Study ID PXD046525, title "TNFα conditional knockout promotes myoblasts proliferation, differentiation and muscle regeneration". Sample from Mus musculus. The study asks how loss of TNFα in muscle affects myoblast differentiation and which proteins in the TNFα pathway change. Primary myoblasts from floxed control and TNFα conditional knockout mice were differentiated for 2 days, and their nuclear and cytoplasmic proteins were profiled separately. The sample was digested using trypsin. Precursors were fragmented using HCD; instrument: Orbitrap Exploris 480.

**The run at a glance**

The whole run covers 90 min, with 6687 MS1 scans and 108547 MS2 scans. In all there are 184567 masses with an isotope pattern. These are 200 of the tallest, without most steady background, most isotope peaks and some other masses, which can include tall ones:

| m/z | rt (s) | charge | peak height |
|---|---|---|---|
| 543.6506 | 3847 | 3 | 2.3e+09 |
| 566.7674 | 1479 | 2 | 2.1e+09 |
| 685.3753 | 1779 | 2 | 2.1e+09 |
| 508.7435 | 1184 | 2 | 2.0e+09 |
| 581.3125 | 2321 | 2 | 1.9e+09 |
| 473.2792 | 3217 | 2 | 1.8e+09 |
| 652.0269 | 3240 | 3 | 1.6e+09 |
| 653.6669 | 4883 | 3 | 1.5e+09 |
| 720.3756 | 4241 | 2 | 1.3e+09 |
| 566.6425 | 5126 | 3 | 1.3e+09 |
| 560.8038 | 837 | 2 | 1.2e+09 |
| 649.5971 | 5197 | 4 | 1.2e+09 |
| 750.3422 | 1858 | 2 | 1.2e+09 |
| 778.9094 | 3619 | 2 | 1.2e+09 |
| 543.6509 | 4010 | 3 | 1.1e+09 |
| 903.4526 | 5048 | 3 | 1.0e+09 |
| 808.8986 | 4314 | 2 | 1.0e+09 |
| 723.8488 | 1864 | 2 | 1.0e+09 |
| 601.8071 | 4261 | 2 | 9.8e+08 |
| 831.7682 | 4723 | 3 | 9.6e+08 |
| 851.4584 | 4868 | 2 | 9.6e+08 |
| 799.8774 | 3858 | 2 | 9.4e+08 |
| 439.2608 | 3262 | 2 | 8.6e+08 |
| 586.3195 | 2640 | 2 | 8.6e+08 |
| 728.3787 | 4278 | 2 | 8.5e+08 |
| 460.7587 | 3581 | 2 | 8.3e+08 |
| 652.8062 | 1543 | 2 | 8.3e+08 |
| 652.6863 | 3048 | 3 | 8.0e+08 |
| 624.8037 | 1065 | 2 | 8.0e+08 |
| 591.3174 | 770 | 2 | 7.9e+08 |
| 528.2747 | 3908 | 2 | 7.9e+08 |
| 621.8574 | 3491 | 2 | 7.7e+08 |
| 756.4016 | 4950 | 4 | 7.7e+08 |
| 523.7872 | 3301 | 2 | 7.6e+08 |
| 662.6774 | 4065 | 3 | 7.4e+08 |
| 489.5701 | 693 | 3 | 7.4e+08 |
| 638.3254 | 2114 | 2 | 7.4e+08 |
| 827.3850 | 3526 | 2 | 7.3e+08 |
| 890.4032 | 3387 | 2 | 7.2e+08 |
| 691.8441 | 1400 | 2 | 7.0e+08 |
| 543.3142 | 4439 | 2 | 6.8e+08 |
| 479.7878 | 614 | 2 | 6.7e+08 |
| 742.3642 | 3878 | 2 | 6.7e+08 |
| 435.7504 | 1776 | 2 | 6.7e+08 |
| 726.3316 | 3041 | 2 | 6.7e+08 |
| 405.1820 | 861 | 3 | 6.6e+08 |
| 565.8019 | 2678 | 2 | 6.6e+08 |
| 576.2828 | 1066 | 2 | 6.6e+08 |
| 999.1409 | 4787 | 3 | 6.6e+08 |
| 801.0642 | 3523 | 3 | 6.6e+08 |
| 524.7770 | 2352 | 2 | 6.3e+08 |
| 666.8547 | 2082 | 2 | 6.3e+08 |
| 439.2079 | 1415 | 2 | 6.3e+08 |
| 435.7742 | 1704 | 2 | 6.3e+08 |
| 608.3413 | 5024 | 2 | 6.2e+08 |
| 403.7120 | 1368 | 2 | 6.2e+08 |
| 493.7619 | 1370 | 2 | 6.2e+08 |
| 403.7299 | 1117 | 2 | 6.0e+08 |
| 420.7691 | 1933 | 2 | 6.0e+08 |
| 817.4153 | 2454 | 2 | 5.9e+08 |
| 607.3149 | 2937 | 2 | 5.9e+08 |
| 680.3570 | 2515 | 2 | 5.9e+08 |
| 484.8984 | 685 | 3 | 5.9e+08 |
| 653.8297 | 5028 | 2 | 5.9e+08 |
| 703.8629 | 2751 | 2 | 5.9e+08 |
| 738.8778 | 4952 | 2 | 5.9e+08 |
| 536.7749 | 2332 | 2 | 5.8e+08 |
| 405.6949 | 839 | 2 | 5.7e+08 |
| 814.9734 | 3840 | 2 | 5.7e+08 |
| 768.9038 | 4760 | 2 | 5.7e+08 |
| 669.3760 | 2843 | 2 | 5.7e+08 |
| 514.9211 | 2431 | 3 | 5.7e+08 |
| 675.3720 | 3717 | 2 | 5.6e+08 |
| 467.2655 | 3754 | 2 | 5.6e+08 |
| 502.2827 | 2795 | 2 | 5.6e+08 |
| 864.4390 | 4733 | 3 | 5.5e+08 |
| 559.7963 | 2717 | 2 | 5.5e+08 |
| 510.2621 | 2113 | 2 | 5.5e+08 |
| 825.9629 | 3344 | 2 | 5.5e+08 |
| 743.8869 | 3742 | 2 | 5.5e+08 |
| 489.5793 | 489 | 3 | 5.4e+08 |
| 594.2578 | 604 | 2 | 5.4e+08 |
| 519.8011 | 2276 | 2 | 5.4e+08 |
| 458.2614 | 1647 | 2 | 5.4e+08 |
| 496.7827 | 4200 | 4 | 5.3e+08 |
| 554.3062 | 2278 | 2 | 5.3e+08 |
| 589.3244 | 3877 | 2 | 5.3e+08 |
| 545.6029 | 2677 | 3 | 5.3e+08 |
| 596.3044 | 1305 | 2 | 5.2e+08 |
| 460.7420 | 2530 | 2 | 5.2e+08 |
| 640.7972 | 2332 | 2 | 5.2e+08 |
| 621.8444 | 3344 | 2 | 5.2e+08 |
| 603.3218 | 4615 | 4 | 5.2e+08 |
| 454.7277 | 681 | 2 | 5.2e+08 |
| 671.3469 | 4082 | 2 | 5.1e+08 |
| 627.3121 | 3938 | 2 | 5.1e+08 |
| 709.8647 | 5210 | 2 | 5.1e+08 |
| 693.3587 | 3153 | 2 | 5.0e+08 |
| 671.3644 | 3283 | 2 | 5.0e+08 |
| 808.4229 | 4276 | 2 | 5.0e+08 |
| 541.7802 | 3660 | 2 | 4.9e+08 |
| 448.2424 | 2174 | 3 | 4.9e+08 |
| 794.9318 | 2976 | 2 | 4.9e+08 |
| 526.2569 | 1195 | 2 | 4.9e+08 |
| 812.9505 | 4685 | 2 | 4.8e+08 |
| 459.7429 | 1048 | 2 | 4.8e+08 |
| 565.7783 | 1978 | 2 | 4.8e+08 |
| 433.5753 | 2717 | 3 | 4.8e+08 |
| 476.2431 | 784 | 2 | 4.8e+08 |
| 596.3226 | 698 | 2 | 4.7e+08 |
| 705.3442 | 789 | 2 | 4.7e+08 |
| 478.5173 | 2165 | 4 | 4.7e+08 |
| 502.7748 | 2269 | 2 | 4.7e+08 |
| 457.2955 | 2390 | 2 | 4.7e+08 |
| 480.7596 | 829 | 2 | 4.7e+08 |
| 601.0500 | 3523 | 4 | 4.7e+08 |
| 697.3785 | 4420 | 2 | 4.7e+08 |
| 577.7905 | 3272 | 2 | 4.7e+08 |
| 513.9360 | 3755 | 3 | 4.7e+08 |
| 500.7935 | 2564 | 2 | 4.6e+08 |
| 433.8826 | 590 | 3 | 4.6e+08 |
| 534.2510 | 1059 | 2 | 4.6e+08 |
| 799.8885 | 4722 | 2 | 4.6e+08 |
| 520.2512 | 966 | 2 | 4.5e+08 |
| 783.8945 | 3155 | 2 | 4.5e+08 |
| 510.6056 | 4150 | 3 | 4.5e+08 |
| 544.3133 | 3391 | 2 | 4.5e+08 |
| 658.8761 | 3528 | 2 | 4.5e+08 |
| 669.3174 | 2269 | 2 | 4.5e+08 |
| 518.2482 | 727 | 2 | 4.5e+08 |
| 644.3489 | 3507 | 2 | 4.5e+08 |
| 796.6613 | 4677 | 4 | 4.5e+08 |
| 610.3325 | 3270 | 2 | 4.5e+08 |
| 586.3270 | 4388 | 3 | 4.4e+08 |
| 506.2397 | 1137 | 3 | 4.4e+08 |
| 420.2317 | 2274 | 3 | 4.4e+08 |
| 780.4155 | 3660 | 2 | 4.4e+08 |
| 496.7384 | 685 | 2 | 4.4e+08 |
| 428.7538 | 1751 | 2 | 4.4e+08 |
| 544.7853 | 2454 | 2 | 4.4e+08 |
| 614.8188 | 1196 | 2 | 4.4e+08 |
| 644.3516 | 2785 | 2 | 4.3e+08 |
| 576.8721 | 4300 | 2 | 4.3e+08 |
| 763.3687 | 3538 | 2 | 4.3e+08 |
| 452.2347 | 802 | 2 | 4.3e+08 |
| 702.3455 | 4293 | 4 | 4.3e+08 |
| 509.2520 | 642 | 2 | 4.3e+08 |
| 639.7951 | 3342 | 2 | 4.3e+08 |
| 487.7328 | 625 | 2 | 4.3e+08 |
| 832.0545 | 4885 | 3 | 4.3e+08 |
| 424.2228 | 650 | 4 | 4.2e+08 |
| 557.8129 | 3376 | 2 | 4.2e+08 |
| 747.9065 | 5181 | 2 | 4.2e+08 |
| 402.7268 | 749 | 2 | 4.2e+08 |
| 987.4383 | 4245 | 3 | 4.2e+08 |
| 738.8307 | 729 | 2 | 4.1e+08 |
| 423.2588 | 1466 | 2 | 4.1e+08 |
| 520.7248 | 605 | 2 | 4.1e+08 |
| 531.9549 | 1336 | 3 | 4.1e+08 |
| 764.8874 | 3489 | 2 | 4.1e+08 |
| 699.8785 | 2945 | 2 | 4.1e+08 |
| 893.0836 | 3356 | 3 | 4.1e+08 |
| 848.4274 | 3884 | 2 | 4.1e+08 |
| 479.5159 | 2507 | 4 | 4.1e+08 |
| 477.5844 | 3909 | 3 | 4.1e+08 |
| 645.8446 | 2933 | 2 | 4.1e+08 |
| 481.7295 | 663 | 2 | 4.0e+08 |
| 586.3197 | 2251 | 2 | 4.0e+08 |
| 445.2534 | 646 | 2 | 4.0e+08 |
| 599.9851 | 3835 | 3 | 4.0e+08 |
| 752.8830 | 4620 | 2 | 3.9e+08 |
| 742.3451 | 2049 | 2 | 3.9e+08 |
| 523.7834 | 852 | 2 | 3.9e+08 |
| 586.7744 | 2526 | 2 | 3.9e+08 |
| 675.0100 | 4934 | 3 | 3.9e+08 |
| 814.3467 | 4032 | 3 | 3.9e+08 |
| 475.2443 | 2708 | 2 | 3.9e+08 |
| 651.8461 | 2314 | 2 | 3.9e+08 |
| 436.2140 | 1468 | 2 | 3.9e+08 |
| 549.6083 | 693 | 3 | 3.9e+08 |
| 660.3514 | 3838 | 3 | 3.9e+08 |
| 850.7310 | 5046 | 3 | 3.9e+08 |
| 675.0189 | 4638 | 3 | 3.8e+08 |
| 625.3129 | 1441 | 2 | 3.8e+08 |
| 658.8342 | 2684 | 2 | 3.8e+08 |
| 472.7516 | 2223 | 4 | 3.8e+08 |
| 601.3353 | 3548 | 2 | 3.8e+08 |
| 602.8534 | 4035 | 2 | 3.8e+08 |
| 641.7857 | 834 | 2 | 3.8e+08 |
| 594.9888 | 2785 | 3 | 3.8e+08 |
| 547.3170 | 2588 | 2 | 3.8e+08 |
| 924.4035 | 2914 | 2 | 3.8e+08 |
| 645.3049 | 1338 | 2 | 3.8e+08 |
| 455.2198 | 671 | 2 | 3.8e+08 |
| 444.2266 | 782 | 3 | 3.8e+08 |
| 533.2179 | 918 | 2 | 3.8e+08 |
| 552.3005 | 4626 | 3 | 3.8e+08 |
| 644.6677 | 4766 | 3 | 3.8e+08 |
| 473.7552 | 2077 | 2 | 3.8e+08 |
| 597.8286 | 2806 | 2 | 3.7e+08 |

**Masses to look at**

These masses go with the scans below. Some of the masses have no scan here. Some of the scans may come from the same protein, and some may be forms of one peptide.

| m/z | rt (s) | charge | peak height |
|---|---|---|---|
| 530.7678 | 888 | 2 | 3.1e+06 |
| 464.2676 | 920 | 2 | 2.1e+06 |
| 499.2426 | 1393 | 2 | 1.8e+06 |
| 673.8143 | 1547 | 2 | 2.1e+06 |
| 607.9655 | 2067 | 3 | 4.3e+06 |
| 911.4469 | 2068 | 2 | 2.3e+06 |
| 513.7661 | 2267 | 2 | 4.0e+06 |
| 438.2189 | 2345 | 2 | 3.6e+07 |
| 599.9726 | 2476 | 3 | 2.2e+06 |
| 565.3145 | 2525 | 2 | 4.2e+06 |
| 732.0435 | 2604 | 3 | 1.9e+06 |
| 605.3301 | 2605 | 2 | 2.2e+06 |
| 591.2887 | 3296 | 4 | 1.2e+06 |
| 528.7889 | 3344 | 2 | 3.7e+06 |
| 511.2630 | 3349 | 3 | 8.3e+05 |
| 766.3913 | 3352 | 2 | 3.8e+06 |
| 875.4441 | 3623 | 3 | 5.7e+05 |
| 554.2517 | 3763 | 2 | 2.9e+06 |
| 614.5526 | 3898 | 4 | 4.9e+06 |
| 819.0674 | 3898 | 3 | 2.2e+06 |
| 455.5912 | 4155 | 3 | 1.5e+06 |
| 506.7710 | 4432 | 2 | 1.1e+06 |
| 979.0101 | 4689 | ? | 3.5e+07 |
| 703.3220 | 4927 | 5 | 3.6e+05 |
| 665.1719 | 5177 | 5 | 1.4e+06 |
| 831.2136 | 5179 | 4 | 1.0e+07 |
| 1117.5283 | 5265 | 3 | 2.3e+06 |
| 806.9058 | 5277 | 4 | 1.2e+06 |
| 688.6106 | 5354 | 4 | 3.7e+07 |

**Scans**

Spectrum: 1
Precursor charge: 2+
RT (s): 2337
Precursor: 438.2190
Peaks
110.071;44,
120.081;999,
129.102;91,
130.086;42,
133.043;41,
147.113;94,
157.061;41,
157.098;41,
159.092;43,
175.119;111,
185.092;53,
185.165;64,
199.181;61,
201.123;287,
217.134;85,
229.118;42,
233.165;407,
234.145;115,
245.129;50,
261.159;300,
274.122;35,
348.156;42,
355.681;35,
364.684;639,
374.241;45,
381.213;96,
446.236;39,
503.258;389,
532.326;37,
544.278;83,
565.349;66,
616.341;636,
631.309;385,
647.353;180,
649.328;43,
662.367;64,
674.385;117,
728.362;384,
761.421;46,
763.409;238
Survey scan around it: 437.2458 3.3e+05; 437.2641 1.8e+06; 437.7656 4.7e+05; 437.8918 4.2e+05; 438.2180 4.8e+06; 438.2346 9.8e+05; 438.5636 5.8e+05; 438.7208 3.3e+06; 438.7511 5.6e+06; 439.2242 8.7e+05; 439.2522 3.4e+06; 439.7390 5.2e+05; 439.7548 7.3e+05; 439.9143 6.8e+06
Leading candidate: FPSYFSK
Probability: 99%
Next best: none in contention
From: Cytochrome b-c1 complex subunit 8 (Uqcrq, Q9CQ69)
Peaks accounted for:
120.081	immonium F
129.102	y(1)-H2O
130.086	y(1)-NH3
147.113	y(1)
157.098	internal-PS-CO
185.092	internal-PS
217.134	a(2)
234.145	y(2)
245.129	b(2)
348.156	internal-PSY
355.681	y(6)-H2O(2+)
364.684	y(6)(2+)
381.213	y(3)
544.278	y(4)
631.309	y(5)
728.362	y(6)

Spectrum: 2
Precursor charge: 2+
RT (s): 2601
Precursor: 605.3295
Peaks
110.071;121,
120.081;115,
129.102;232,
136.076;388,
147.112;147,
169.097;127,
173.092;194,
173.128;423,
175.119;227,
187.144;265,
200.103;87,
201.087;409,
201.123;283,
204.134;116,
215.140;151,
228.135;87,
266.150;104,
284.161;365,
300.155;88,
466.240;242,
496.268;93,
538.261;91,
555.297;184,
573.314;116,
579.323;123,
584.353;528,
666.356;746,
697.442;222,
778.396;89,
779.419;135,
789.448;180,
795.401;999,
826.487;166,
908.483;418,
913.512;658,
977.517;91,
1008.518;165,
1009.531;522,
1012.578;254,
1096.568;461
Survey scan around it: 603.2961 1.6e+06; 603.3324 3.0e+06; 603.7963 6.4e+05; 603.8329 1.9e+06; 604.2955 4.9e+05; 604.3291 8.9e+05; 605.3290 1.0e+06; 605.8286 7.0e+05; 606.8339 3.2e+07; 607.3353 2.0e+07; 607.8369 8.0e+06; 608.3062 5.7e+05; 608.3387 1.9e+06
Leading candidate: ISTLESIYQR
Probability: 99%
Next best: none in contention
From: Signal transducer and transcription activator 6 (Stat6, P52633)
Peaks accounted for:
136.076	immonium Y
173.128	a(2)
175.119	y(1)
187.144	internal-TL-CO
201.123	b(2)
215.140	internal-TL
284.161	b(3)-H2O
466.240	y(3)
496.268	y(8)-H2O(2+)
579.323	y(4)
666.356	y(5)
795.401	y(6)
908.483	y(7)
1009.531	y(8)
1096.568	y(9)

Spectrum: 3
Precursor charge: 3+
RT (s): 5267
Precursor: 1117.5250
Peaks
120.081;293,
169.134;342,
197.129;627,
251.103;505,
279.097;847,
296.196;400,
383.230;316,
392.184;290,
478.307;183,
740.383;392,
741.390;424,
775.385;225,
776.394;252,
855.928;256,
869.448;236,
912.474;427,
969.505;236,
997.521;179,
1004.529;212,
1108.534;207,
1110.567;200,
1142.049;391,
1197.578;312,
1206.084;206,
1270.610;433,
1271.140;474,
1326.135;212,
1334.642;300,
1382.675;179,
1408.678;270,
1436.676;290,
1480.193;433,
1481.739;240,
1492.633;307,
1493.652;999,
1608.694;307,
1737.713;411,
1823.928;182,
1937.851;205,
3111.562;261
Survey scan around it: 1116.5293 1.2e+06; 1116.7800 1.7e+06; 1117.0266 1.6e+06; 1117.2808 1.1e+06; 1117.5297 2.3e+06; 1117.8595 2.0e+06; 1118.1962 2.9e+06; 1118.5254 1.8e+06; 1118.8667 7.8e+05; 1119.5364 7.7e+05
Leading candidate: DYLSGFQEQC(cam)DAILNDVNSALQHQESLQK
Probability: 99%
Next best: none in contention
From: a variant or close relative of Conserved oligomeric Golgi complex subunit 3 (Cog3, Q8CI04)
Peaks accounted for:
120.081	immonium F
251.103	a(2)
279.097	b(2)
392.184	b(3)
741.390	y(13)(2+)
855.928	y(15)(2+)
869.448	y(7)
912.474	y(16)(2+)
997.521	y(8)
1004.529	y(18)(2+)
1142.049	y(20)(2+)
1197.578	y(21)-NH3(2+)
1206.084	y(21)(2+)
1270.610	y(22)(2+)
1326.135	y(23)-NH3(2+)
1334.642	y(23)(2+)
1382.675	y(12)
1436.676	y(25)(2+)
1480.193	y(26)(2+)
1737.713	b(15)-NH3
1823.928	y(16)

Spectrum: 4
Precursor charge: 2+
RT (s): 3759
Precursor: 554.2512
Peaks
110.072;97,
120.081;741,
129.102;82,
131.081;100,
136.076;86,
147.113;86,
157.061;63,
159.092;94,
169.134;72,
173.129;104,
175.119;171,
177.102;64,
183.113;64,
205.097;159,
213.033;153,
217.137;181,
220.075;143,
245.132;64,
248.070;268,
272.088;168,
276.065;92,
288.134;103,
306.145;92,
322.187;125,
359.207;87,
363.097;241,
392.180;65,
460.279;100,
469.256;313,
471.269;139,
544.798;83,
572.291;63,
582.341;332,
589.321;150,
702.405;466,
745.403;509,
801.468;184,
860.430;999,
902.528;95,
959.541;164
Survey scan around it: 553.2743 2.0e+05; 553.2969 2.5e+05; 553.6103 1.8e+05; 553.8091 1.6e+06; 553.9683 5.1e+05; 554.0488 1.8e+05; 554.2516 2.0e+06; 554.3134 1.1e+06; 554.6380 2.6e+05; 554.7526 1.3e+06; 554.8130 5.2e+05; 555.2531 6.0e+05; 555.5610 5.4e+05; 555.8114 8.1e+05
Leading candidate: SC(cam)DYLFFR
Probability: 99%
Next best: none in contention
From: Cilia- and flagella-associated protein 418 (Cfap418, Q3UJP5)
Peaks accounted for:
120.081	immonium F
136.076	immonium Y
175.119	y(1)
220.075	a(2)
248.070	b(2)
276.065	internal-C(cam)D
322.187	y(2)
363.097	b(3)
392.180	internal-DYL
469.256	y(3)
582.341	y(4)
745.403	y(5)
860.430	y(6)
Apparently also in the isolation window: FGTVLEALEK, 2+, precursor 553.81. Ions: y(1) 147.113, b(2) 205.097, b(3) 306.145, y(4) 460.279, y(5) 589.321, y(6) 702.405, y(7) 801.468, y(9) 959.541

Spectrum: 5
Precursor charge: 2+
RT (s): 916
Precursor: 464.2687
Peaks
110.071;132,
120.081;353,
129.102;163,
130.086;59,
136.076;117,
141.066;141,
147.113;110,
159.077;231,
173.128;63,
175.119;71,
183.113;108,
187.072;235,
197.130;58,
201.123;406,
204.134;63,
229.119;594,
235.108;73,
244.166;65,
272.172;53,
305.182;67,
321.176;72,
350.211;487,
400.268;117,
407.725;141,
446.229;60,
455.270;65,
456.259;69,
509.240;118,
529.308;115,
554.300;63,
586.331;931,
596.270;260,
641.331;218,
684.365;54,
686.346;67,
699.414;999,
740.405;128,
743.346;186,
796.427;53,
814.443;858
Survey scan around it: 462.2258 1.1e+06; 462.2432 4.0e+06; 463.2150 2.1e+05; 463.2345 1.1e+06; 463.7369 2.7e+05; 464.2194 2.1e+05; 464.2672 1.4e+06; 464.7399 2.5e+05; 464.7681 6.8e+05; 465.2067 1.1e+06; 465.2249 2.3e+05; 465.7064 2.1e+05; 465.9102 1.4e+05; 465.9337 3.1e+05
Leading candidate: LDLGERPK
Probability: 99%
Next best: none in contention
From: Cilia- and flagella-associated protein 418 (Cfap418, Q3UJP5)
Peaks accounted for:
129.102	y(1)-H2O
130.086	y(1)-NH3
147.113	y(1)
159.077	internal-GE-CO
187.072	internal-GE
201.123	a(2)
229.119	b(2)
244.166	y(2)
350.211	y(6)(2+)
400.268	y(3)
407.725	y(7)(2+)
456.259	internal-LGER
529.308	y(4)
586.331	y(5)
684.365	b(6)
699.414	y(6)
796.427	y(7)-H2O
814.443	y(7)

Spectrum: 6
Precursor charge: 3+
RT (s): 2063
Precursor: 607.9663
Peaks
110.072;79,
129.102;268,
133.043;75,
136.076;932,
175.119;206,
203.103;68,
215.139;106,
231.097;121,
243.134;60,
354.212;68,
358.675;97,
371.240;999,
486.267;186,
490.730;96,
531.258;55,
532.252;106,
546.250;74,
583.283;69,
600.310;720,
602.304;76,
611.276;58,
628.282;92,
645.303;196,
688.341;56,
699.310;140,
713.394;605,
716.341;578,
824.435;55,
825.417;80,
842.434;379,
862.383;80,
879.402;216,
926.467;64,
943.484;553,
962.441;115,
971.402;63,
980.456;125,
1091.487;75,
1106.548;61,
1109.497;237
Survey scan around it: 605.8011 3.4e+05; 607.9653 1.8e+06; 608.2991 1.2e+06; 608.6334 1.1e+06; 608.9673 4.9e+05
Leading candidate: KEIC(cam)NAYTELNDPVR
Probability: 99%
Next best: none in contention
From: Lysine--tRNA ligase (Kars1, Q99MN1)
Peaks accounted for:
133.043	immonium C(cam)
136.076	immonium Y
175.119	y(1)
203.103	internal-TE-CO
215.139	internal-EI-CO
231.097	internal-TE
243.134	internal-EI
354.212	y(3)-NH3
358.675	b(6)(2+)
371.240	y(3)
486.267	y(4)
490.730	b(8)(2+)
531.258	b(4)
546.250	b(9)-H2O(2+)
583.283	y(5)-NH3
600.310	y(5)
628.282	b(5)-NH3
645.303	b(5)
688.341	a(6)
699.310	b(6)-NH3
713.394	y(6)
716.341	b(6)
825.417	y(7)-NH3
842.434	y(7)
862.383	b(7)-NH3
879.402	b(7)
943.484	y(8)
962.441	b(8)-H2O
980.456	b(8)
1091.487	b(9)-H2O
1106.548	y(9)
1109.497	b(9)

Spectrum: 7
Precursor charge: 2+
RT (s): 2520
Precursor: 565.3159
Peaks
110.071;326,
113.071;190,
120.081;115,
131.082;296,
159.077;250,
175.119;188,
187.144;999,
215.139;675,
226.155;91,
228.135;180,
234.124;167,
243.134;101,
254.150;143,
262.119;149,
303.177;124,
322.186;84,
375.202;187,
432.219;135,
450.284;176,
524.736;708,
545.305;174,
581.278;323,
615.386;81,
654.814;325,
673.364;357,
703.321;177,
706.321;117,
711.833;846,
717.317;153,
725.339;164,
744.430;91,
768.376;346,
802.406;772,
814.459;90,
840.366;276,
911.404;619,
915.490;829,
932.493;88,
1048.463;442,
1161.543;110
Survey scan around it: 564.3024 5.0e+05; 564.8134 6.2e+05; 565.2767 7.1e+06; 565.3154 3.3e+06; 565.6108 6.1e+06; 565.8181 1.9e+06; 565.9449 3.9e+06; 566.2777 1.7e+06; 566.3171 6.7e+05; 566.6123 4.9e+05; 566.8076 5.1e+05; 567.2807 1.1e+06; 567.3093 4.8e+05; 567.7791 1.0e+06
Leading candidate: TLIEQIEQR
Probability: 99%
Next best: none in contention
From: Conserved oligomeric Golgi complex subunit 3 (Cog3, Q8CI04)
Peaks accounted for:
175.119	y(1)
187.144	a(2)
215.139	b(2)
303.177	y(2)
432.219	y(3)
545.305	y(4)
673.364	y(5)
802.406	y(6)
915.490	y(7)
Apparently also in the isolation window: GTINFLHADC(cam)DKFR, 3+, precursor 565.28. Ions: b(2) 159.077, y(2) 322.186, y(3) 450.284, y(5) 725.339, y(6) 840.366, y(7) 911.404, y(8) 1048.463, y(9) 1161.543

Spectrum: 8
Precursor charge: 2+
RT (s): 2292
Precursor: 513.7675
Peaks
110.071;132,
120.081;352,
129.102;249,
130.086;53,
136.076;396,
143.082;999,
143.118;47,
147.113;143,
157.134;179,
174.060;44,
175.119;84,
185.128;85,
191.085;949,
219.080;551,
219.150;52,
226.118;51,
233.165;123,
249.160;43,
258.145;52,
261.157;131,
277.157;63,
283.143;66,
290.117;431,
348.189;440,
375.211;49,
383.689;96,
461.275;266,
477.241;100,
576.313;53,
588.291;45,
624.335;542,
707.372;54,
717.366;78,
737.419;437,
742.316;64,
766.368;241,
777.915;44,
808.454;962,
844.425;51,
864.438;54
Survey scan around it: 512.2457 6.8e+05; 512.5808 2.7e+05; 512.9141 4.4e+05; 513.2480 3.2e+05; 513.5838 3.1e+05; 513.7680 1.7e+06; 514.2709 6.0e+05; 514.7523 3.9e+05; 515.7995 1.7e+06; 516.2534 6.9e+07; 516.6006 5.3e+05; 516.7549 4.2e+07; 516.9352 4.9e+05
Leading candidate: SMALYLSNK
Probability: 99%
Next best: none in contention
From: Conserved oligomeric Golgi complex subunit 3 (Cog3, Q8CI04)
Peaks accounted for:
129.102	y(1)-H2O
130.086	y(1)-NH3
136.076	immonium Y
147.113	y(1)
157.134	internal-AL-CO
185.128	internal-AL
191.085	a(2)
219.080	b(2)
249.160	internal-LY-CO
261.157	y(2)
277.157	internal-LY
290.117	b(3)
348.189	y(3)
461.275	y(4)
624.335	y(5)
737.419	y(6)
808.454	y(7)

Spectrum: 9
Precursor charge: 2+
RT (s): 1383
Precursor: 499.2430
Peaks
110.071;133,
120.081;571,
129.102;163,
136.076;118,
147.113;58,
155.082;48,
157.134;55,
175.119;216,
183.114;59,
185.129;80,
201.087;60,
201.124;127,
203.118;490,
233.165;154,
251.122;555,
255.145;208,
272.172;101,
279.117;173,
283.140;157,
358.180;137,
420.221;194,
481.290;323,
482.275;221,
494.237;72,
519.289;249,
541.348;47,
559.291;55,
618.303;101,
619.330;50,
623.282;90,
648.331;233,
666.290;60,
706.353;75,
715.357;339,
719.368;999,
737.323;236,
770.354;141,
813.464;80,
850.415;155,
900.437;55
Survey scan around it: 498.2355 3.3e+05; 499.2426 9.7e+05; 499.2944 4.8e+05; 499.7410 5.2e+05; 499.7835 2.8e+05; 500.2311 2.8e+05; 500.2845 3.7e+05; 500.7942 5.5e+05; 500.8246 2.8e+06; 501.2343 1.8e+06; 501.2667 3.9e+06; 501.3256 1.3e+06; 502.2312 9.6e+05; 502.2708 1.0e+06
Leading candidate: FMAEVGTSR
Probability: 99%
Next best: none in contention
From: Signal transducer and transcription activator 6 (Stat6, P52633)
Peaks accounted for:
120.081	immonium F
175.119	y(1)
201.087	internal-AE
251.122	a(2)
279.117	b(2)
420.221	y(4)
519.289	y(5)
648.331	y(6)
719.368	y(7)
850.415	y(8)

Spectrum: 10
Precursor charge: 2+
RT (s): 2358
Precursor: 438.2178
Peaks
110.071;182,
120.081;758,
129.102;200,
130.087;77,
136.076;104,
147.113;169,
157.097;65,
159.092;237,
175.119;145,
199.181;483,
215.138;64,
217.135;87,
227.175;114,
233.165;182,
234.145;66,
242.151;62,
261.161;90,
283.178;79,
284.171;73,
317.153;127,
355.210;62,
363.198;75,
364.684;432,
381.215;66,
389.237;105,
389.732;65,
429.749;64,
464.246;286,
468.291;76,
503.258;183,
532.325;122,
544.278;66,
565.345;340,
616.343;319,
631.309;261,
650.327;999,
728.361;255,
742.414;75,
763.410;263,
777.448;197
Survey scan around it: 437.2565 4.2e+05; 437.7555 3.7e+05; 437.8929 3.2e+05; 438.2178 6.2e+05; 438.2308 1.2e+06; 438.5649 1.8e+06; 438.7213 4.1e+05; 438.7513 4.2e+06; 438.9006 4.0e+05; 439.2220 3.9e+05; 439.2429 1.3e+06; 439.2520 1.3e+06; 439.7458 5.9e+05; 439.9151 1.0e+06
Same precursor as scan 1 and at about the same time. Recurring here: scan 1's y(1), y(2), y(3), y(4), y(5), y(6) and y(6)(2+).
Leading candidate: FPSYFSK
Probability: 99%
Next best: none in contention
From: Cytochrome b-c1 complex subunit 8 (Uqcrq, Q9CQ69)
Peaks accounted for:
120.081	immonium F
129.102	y(1)-H2O
130.087	y(1)-NH3
136.076	immonium Y
147.113	y(1)
217.135	a(2)
234.145	y(2)
364.684	y(6)(2+)
381.215	y(3)
544.278	y(4)
631.309	y(5)
728.361	y(6)

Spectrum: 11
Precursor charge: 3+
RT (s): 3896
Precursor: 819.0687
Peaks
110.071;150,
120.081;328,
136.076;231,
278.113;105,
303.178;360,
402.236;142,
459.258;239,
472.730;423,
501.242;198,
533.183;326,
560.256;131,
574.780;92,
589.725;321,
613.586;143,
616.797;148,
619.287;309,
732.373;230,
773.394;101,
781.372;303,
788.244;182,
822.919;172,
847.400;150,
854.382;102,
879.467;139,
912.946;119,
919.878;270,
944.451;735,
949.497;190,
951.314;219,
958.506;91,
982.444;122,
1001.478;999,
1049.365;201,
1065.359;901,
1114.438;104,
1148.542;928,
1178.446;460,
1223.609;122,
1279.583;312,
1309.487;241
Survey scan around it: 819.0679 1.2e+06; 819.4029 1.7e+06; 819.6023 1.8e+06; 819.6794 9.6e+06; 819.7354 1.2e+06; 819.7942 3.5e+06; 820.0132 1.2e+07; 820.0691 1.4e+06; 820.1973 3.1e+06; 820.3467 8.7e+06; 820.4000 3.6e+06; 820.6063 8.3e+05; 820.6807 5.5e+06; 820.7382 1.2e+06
Leading candidate: IPEYQHLLNDIHQC(cam)YLDQR
Probability: 90%
Next best: none in contention
From: Conserved oligomeric Golgi complex subunit 3 (Cog3, Q8CI04)
Peaks accounted for:
110.071	immonium H
136.076	immonium Y
303.178	y(2)
560.256	y(8)(2+)
616.797	y(9)(2+)
781.372	y(18)(3+)
854.382	y(6)
912.946	y(14)(2+)
982.444	y(7)
1223.609	b(10)
Apparently also in the isolation window: DM(ox)HGDSEYNIMFGPDIC(cam)GPGTK, 3+, precursor 819.68. Ions: y(4) 402.236, y(5) 459.258, y(6) 619.287, y(7) 732.373, y(8) 847.400, y(9) 944.451, b(8) 951.314, y(10) 1001.478, b(9) 1065.359, y(11) 1148.542, b(10) 1178.446, y(12) 1279.583, b(11) 1309.487

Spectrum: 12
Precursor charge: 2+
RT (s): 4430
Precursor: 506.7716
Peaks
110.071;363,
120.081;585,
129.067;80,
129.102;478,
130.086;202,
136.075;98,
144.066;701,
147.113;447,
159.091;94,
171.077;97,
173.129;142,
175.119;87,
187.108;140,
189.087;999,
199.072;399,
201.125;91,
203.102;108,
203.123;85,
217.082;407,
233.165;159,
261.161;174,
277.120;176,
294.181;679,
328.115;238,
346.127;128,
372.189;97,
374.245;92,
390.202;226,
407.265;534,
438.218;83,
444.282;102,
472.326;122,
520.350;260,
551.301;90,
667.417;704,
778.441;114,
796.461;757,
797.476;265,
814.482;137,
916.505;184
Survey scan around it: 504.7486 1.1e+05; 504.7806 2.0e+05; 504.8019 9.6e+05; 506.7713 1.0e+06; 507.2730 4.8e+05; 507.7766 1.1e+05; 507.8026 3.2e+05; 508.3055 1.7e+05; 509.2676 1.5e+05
Leading candidate: DTEFILFK
Probability: 99%
Next best: none in contention
From: Conserved oligomeric Golgi complex subunit 3 (Cog3, Q8CI04)
Peaks accounted for:
120.081	immonium F
129.102	y(1)-H2O
130.086	y(1)-NH3
147.113	y(1)
189.087	a(2)
199.072	b(2)-H2O
217.082	b(2)
233.165	internal-FI-CO
261.161	internal-FI
277.120	internal-EF
294.181	y(2)
328.115	b(3)-H2O
346.127	b(3)
372.189	internal-EFI-H2O
374.245	internal-FIL
390.202	internal-EFI
407.265	y(3)
520.350	y(4)
667.417	y(5)
796.461	y(6)

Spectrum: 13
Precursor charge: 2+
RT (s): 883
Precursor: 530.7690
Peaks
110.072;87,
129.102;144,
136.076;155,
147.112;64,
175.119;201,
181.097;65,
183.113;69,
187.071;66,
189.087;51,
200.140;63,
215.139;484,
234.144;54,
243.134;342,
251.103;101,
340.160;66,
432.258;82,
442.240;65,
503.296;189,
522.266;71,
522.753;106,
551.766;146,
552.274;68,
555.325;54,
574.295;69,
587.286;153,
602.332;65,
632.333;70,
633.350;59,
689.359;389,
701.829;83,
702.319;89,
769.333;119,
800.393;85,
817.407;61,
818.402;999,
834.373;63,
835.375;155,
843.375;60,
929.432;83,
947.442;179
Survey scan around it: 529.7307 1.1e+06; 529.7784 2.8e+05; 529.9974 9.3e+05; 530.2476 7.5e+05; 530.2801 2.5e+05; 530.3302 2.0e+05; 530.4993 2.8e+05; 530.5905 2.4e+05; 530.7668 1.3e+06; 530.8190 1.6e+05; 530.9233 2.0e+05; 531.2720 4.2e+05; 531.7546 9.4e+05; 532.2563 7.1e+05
Leading candidate: LEEGEASGLR
Probability: 99%
Next best: none in contention
From: Conserved oligomeric Golgi complex subunit 3 (Cog3, Q8CI04)
Peaks accounted for:
175.119	y(1)
187.071	internal-EG
215.139	a(2)
243.134	b(2)
432.258	y(4)
503.296	y(5)
632.333	y(6)
689.359	y(7)
800.393	y(8)-H2O
818.402	y(8)
929.432	y(9)-H2O
947.442	y(9)

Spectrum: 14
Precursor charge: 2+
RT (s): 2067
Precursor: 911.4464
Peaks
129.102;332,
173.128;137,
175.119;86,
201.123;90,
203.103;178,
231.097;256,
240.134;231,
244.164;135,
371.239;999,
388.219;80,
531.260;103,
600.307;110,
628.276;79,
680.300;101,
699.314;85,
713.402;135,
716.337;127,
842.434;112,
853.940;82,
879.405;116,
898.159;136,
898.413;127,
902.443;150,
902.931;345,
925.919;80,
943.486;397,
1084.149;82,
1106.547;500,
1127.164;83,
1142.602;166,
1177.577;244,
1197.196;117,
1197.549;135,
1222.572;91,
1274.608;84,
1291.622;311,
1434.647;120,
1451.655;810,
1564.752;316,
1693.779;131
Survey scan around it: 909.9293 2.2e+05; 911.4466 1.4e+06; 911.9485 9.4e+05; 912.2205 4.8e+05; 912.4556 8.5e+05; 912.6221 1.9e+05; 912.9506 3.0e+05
The same neutral mass as scan 6, at another charge and at about the same time. Recurring here: that scan's b(7), y(1), y(3), y(5), y(6), y(7), y(8) and y(9).
Leading candidate: KEIC(cam)NAYTELNDPVR
Probability: 99%
Next best: none in contention
From: Lysine--tRNA ligase (Kars1, Q99MN1)
Peaks accounted for:
175.119	y(1)
203.103	internal-TE-CO
231.097	internal-TE
240.134	b(2)-H2O
371.239	y(3)
531.260	b(4)
600.307	y(5)
628.276	b(5)-NH3
699.314	b(6)-NH3
713.402	y(6)
716.337	b(6)
842.434	y(7)
879.405	b(7)
902.443	prec-H2O(2+)
902.931	prec-NH3(2+)
943.486	y(8)
1106.547	y(9)
1177.577	y(10)
1222.572	b(10)
1274.608	y(11)-NH3
1291.622	y(11)
1451.655	b(12)
1564.752	y(13)
1693.779	y(14)

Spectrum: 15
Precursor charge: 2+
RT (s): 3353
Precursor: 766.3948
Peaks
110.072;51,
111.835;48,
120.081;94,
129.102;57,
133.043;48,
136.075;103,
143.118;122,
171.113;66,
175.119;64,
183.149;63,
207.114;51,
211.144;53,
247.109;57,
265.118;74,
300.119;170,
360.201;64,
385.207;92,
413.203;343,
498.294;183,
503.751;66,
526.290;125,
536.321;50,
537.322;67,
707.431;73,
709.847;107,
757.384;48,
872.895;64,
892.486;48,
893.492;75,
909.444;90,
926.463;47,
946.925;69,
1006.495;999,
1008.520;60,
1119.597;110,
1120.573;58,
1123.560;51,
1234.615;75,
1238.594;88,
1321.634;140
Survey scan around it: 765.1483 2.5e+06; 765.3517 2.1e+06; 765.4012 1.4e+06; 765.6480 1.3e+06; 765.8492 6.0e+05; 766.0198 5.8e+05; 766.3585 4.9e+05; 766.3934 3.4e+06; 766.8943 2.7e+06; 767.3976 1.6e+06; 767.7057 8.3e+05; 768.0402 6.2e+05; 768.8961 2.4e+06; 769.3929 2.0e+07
Leading candidate: LPSDLPGTLYDANR
Probability: 99%
Next best: none in contention
From: A disintegrin and metalloproteinase with thrombospondin motifs 1 (Adamts1, P97857)
Peaks accounted for:
136.075	immonium Y
175.119	y(1)
183.149	a(2)
211.144	b(2)
300.119	internal-PSD
360.201	y(3)
385.207	a(4)
413.203	b(4)
498.294	a(5)
503.751	y(9)(2+)
526.290	b(5)
709.847	y(13)(2+)
757.384	prec-H2O(2+)
909.444	y(8)
1006.495	y(9)
1119.597	y(10)
1234.615	y(11)
1321.634	y(12)

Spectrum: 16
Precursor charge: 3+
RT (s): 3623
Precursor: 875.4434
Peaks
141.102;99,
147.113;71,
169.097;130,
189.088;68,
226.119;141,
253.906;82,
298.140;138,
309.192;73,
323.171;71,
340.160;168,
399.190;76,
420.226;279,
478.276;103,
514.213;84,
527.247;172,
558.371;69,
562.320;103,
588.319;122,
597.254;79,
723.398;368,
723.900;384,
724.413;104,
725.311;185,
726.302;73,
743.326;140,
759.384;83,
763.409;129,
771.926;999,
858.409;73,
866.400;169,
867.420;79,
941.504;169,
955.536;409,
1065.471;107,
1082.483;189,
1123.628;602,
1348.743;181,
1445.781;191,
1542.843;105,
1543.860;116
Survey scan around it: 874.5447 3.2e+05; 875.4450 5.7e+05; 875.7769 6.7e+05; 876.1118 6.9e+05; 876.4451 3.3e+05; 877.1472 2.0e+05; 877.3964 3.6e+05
Leading candidate: DTPAETQPQNPPPQPAPNAWQVIK
Probability: 90%
Next best: none in contention
From: Putative lipid scramblase CLPTM1 (Clptm1, Q8VBZ3)
Peaks accounted for:
141.102	internal-PA-CO
147.113	y(1)
169.097	internal-PA
189.088	a(2)
226.119	internal-QP
298.140	internal-PAE
323.171	internal-PPQ
340.160	internal-PQN
399.190	internal-TPAE
420.226	internal-PPPQ
478.276	y(8)(2+)
514.213	b(5)
527.247	internal-PAETQ
562.320	y(10)(2+)
588.319	internal-PPPQPA
597.254	b(6)-H2O
723.398	y(13)(2+)
723.900	y(13)(2+)+i
725.311	b(7)-H2O
726.302	b(7)-NH3
743.326	b(7)
763.409	y(14)-NH3(2+)
771.926	y(14)(2+)
941.504	y(17)(2+)
955.536	y(8)
1082.483	b(10)
1123.628	y(10)
1348.743	y(12)
1445.781	y(13)
1542.843	y(14)

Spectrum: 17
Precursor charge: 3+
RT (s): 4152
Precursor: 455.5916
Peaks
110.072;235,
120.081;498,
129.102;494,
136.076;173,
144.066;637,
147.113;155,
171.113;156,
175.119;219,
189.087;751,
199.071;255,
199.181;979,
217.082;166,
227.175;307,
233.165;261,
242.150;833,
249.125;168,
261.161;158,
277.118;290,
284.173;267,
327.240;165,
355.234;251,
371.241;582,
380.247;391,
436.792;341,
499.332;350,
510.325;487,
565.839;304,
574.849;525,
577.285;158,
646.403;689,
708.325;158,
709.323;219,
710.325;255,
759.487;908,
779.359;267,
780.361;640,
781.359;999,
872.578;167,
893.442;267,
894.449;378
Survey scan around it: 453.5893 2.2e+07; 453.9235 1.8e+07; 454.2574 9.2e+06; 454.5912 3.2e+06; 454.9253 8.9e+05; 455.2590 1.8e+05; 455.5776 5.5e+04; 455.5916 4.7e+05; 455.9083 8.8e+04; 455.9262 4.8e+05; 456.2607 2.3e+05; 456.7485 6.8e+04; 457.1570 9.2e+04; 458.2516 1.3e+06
Relative to scan 12, the neutral mass is about 352.22 Da heavier. Recurring here: that scan's b(2). Shifted by that mass: that scan's y(1) to 499.332 (y(4) here), y(2) to 646.403 (y(5) here), y(3) to 759.487 (y(6) here), y(4) to 872.578 (y(7) here).
Leading candidate: DTEFILFKPVR
Probability: 99%
Next best: none in contention
From: Conserved oligomeric Golgi complex subunit 3 (Cog3, Q8CI04)
Peaks accounted for:
120.081	immonium F
175.119	y(1)
189.087	a(2)
199.071	b(2)-H2O
199.181	internal-IL-CO
217.082	b(2)
227.175	internal-IL
233.165	internal-FI-CO
249.125	internal-EF-CO
261.161	internal-FI
277.118	internal-EF
371.241	y(3)
380.247	y(6)(2+)
436.792	y(7)(2+)
499.332	y(4)
510.325	y(8)(2+)
565.839	y(9)-H2O(2+)
574.849	y(9)(2+)
646.403	y(5)
759.487	y(6)
872.578	y(7)

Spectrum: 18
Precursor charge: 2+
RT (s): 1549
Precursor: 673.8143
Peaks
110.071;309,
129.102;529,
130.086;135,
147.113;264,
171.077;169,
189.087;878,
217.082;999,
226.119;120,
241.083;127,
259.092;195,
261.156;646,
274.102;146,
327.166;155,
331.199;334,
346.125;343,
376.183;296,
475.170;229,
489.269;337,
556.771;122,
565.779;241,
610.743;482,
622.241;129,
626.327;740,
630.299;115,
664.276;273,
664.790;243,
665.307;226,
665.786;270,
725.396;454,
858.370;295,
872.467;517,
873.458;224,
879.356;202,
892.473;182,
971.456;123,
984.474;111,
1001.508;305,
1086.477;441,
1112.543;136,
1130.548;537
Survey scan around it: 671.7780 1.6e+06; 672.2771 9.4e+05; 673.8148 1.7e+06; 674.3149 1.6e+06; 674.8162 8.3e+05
Leading candidate: SEEEFVHIN(deam)NK
Probability: 99%
Next best: none in contention
From: Lysine--tRNA ligase (Kars1, Q99MN1)
Peaks accounted for:
110.071	immonium H
129.102	y(1)-H2O
130.086	y(1)-NH3
147.113	y(1)
189.087	a(2)
217.082	b(2)
241.083	internal-EE-H2O
259.092	internal-EE
261.156	y(2)
346.125	b(3)
376.183	y(3)
475.170	b(4)
489.269	y(4)
556.771	y(9)-H2O(2+)
565.779	y(9)(2+)
622.241	b(5)
626.327	y(5)
630.299	y(10)(2+)
665.307	prec-NH3(2+)
725.396	y(6)
858.370	b(7)
872.467	y(7)
971.456	b(8)
984.474	y(8)-NH3
1001.508	y(8)
1086.477	b(9)
1112.543	y(9)-H2O
1130.548	y(9)

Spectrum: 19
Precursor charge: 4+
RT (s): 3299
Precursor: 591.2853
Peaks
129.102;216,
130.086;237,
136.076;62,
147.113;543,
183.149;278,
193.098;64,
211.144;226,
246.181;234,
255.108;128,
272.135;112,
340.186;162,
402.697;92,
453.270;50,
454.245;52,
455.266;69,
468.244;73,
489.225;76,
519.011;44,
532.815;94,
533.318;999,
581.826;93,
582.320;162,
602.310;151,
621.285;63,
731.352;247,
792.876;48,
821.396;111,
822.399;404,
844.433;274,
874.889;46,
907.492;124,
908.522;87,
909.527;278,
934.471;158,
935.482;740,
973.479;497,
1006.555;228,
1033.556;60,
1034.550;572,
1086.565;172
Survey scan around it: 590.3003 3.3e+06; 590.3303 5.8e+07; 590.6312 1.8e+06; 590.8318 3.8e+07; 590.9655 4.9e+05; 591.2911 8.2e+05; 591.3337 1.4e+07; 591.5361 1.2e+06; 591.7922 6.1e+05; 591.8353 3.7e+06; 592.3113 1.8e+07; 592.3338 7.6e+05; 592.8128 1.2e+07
Leading candidate: no confident match

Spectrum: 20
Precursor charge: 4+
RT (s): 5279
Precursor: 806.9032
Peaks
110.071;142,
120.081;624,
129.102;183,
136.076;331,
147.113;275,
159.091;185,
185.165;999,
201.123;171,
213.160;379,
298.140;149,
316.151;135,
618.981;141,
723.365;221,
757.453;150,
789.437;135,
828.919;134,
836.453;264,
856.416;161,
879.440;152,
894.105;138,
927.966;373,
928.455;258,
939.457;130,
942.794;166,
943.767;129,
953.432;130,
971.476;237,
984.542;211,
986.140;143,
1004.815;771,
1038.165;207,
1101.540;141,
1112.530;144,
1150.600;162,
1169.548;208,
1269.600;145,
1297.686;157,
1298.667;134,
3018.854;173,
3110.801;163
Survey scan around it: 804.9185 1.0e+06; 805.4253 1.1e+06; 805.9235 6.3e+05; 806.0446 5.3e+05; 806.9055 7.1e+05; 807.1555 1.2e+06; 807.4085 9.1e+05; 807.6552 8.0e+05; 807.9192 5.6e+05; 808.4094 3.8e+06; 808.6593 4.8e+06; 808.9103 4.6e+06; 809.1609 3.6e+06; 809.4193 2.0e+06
Leading candidate: LVGEFLEVTC(cam)ISPTFIC(cam)DHPQIMSPLAK, carrying a sodium ion in place of a proton (+21.982 Da) at an undetermined site
Probability: 40%
Next best: none in contention
From: Lysine--tRNA ligase (Kars1, Q99MN1), if the peptide is right
Peaks accounted for:
110.071	immonium H
120.081	immonium F
129.102	y(1)-H2O
147.113	y(1)
185.165	a(2)
201.123	y(2)-NH3
213.160	b(2)
618.981	y(16)(3+)
828.919	y(14)(2+)
879.440	y(15)(2+)
927.966	y(16)(2+)
942.794	y(24)(3+)
971.476	y(17)(2+)
1004.815	y(26)(3+)
1169.548	b(20)(2+)

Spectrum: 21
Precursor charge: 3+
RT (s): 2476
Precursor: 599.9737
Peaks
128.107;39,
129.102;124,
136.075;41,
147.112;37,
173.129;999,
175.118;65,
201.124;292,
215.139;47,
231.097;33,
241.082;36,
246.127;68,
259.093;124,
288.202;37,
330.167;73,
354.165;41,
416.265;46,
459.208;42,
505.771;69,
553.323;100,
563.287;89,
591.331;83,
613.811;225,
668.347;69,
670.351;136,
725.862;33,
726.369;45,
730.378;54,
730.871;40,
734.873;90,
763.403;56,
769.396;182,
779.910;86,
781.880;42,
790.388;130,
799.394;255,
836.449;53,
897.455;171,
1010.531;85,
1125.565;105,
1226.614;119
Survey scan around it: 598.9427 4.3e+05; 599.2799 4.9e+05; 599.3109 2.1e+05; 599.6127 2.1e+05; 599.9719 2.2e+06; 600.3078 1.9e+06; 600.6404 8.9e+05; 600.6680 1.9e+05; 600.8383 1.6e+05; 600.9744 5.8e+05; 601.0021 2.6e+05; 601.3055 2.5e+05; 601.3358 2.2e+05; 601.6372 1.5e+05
Leading candidate: TVEELTDLQTDHQLR
Probability: 99%
Next best: none in contention
From: Cilia- and flagella-associated protein 418 (Cfap418, Q3UJP5)
Peaks accounted for:
173.129	a(2)
175.118	y(1)
201.124	b(2)
215.139	internal-LT
231.097	internal-EE-CO
241.082	internal-EE-H2O
259.093	internal-EE
288.202	y(2)
330.167	b(3)
416.265	y(3)
459.208	b(4)
505.771	y(8)(2+)
553.323	y(4)
563.287	y(9)(2+)
613.811	y(10)(2+)
668.347	y(5)
670.351	y(11)(2+)
725.862	y(12)-H2O(2+)
726.369	y(12)-H2O(2+)+i
734.873	y(12)(2+)
769.396	y(6)
790.388	y(13)-H2O(2+)
799.394	y(13)(2+)
897.455	y(7)
1010.531	y(8)
1125.565	y(9)
1226.614	y(10)

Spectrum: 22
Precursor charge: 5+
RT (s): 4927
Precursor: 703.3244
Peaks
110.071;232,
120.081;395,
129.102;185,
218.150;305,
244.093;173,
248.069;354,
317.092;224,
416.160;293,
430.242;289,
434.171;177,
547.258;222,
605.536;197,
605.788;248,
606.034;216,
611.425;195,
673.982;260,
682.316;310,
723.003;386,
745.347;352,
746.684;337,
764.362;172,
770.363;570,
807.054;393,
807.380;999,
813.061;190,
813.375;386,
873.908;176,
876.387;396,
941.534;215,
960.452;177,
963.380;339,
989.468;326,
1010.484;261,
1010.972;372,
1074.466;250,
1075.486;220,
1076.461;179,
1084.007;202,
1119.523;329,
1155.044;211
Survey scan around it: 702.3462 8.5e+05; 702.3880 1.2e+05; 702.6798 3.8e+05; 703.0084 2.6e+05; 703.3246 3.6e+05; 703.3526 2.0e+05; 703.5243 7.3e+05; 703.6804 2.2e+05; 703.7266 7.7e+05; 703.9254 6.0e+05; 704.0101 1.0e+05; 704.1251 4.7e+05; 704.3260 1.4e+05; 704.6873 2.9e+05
Leading candidate: SC(cam)SVIEDDGLQAAFTTAHELGHVFNMPHDDAK
Probability: 90%
Next best: none in contention
From: A disintegrin and metalloproteinase with thrombospondin motifs 1 (Adamts1, P97857)
Peaks accounted for:
110.071	immonium H
120.081	immonium F
129.102	y(1)-H2O
218.150	y(2)
248.069	b(2)
317.092	b(3)-H2O
416.160	b(4)-H2O
434.171	b(4)
547.258	b(5)
673.982	y(18)(3+)
682.316	y(6)
723.003	y(19)(3+)
746.684	y(20)(3+)
770.363	y(21)(3+)
813.061	y(22)(3+)
873.908	y(15)(2+)
963.380	b(9)
989.468	y(27)(3+)
1010.484	y(18)(2+)
1074.466	y(9)
1075.486	y(19)-NH3(2+)
1076.461	b(10)
1084.007	y(19)(2+)
1119.523	y(20)(2+)
1155.044	y(21)(2+)

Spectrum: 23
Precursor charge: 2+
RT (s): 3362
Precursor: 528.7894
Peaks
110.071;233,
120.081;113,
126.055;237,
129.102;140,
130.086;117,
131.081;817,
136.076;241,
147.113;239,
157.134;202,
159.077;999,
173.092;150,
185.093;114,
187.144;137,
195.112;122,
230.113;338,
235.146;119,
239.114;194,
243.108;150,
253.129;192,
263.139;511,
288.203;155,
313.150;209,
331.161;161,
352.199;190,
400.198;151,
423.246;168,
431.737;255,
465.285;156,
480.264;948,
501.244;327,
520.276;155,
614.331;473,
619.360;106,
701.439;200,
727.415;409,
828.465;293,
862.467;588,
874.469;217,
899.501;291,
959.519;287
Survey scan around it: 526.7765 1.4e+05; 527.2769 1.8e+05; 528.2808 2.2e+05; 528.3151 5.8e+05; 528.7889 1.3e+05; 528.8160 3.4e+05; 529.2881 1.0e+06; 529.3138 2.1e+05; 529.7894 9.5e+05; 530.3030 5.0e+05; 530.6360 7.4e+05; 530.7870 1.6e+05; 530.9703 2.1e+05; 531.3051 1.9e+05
Leading candidate: PPPLDQYVK
Probability: 98%
Next best: none in contention
From: Putative lipid scramblase CLPTM1 (Clptm1, Q8VBZ3)
Peaks accounted for:
129.102	y(1)-H2O
130.086	y(1)-NH3
136.076	immonium Y
147.113	y(1)
195.112	b(2)
431.737	y(7)(2+)
480.264	y(8)(2+)
520.276	b(5)
862.467	y(7)
959.519	y(8)

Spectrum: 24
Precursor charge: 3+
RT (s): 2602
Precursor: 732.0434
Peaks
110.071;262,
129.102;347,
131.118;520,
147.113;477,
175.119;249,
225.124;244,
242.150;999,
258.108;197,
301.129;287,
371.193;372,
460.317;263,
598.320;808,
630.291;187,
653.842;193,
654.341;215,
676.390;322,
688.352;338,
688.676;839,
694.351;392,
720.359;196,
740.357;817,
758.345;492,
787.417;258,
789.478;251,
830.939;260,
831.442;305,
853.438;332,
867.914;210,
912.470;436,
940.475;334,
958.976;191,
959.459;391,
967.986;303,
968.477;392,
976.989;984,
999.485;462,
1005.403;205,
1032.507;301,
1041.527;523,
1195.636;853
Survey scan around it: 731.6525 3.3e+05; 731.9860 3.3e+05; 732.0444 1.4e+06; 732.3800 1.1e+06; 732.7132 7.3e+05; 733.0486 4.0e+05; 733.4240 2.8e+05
Leading candidate: IQEYSHLQPGDHLTDVTLK
Probability: 99%
Next best: none in contention
From: Lysine--tRNA ligase (Kars1, Q99MN1)
Peaks accounted for:
110.071	immonium H
129.102	y(1)-H2O
147.113	y(1)
225.124	b(2)-NH3
242.150	b(2)
258.108	internal-QE
371.193	b(3)
460.317	y(4)
598.320	y(11)(2+)
653.842	y(12)-NH3(2+)
654.341	y(12)-NH3(2+)+i
676.390	y(6)
694.351	y(18)(3+)
758.345	b(6)
787.417	y(14)(2+)
789.478	y(7)
830.939	y(15)(2+)
831.442	y(15)(2+)+i
867.914	b(15)(2+)
912.470	y(16)(2+)
958.976	b(17)-H2O(2+)
959.459	b(17)-NH3(2+)
967.986	y(17)-H2O(2+)
968.477	y(17)-NH3(2+)
976.989	y(17)(2+)
999.485	b(8)
1032.507	y(18)-NH3(2+)
1195.636	y(11)

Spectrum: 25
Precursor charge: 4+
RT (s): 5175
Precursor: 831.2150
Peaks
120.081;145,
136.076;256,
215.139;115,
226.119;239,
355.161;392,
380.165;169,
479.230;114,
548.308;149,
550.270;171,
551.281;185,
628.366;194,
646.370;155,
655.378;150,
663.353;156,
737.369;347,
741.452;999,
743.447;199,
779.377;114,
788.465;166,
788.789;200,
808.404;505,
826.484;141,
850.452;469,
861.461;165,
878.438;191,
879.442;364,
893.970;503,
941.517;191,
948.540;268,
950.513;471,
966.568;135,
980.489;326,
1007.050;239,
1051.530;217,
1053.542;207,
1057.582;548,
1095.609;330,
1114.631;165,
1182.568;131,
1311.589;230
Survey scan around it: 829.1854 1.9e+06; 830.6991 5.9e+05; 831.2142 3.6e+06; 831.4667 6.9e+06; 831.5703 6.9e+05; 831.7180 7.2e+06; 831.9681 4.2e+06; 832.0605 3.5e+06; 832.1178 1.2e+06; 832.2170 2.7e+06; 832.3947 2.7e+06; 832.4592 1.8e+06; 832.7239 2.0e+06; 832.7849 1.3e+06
Leading candidate: KGELSIIPQEITLLSPC(cam)LHMLPHLHFGLK
Probability: 90%
Next best: none in contention
From: Lysine--tRNA ligase (Kars1, Q99MN1)
Peaks accounted for:
120.081	immonium F
215.139	internal-IT
226.119	internal-PQ
355.161	internal-PQE
548.308	b(10)(2+)
628.366	b(6)
646.370	b(12)-H2O(2+)
655.378	b(12)(2+)
741.452	b(7)
850.452	y(14)(2+)
893.970	y(15)(2+)
941.517	y(16)-H2O(2+)
948.540	y(8)
950.513	y(16)(2+)
966.568	b(9)
1007.050	y(17)(2+)
1057.582	y(18)(2+)
1095.609	b(10)

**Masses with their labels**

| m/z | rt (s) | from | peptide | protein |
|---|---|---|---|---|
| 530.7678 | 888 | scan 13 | LEEGEASGLR | Cog3 |
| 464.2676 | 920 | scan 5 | LDLGERPK | Cfap418 |
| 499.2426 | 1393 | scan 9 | FMAEVGTSR | Stat6 |
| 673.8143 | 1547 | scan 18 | SEEEFVHIN(deam)NK | Kars1 |
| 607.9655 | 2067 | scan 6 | KEIC(cam)NAYTELNDPVR | Kars1 |
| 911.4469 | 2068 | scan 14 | KEIC(cam)NAYTELNDPVR | Kars1 |
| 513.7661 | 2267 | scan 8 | SMALYLSNK | Cog3 |
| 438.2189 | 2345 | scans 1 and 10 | FPSYFSK | Uqcrq |
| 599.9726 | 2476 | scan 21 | TVEELTDLQTDHQLR | Cfap418 |
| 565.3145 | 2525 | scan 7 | TLIEQIEQR | Cog3 |
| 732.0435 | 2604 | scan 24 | IQEYSHLQPGDHLTDVTLK | Kars1 |
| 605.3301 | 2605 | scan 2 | ISTLESIYQR | Stat6 |
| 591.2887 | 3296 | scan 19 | unknown | - |
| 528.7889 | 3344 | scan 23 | PPPLDQYVK | Clptm1 |
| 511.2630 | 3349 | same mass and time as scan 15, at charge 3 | LPSDLPGTLYDANR | Adamts1 |
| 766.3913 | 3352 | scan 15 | LPSDLPGTLYDANR | Adamts1 |
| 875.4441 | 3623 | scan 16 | DTPAETQPQNPPPQPAPNAWQVIK | Clptm1 |
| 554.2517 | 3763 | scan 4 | SC(cam)DYLFFR | Cfap418 |
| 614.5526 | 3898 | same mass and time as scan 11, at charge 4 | IPEYQHLLNDIHQC(cam)YLDQR | Cog3 |
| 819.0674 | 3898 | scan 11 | IPEYQHLLNDIHQC(cam)YLDQR | Cog3 |
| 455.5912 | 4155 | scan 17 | DTEFILFKPVR | Cog3 |
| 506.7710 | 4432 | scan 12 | DTEFILFK | Cog3 |
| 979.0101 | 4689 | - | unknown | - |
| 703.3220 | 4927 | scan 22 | SC(cam)SVIEDDGLQAAFTTAHELGHVFNMPHDDAK | Adamts1 |
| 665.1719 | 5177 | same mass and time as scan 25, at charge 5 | KGELSIIPQEITLLSPC(cam)LHMLPHLHFGLK | Kars1 |
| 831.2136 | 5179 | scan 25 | KGELSIIPQEITLLSPC(cam)LHMLPHLHFGLK | Kars1 |
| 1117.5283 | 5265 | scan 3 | DYLSGFQEQC(cam)DAILNDVNSALQHQESLQK | a variant or close relative of Cog3 |
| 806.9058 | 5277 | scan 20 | LVGEFLEVTC(cam)ISPTFIC(cam)DHPQIMSPLAK + a sodium ion in place of a proton (+21.982 Da) (site open) (only a guess) | Kars1, if the peptide is right |
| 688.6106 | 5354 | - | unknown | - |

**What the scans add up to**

- Scans 2 and 9: 2 peptides of Signal transducer and transcription activator 6 (Stat6, P52633). These scans cover residues 81-90 and 459-467 of its 837 residues.
- Scans 3, 7, 8, 11, 12, 13 and 17: 7 peptides of Conserved oligomeric Golgi complex subunit 3 (Cog3, Q8CI04) or of its close relatives.
- Scans 4, 5 and 21: 3 peptides of Cilia- and flagella-associated protein 418 (Cfap418, Q3UJP5). These scans cover residues 24-31, 152-159 and 189-203 of its 209 residues.
- Scans 6, 14, 18, 24 and 25: 4 peptides of Lysine--tRNA ligase (Kars1, Q99MN1). These scans cover residues 107-125, 163-173, 191-219 and 491-505 of its 595 residues. Scan 20 may belong here too.
- Scans 15 and 22: 2 peptides of A disintegrin and metalloproteinase with thrombospondin motifs 1 (Adamts1, P97857). These scans cover residues 385-416 and 474-487 of its 968 residues.
- Scans 16 and 23: 2 peptides of Putative lipid scramblase CLPTM1 (Clptm1, Q8VBZ3). These scans cover residues 34-57 and 259-267 of its 664 residues.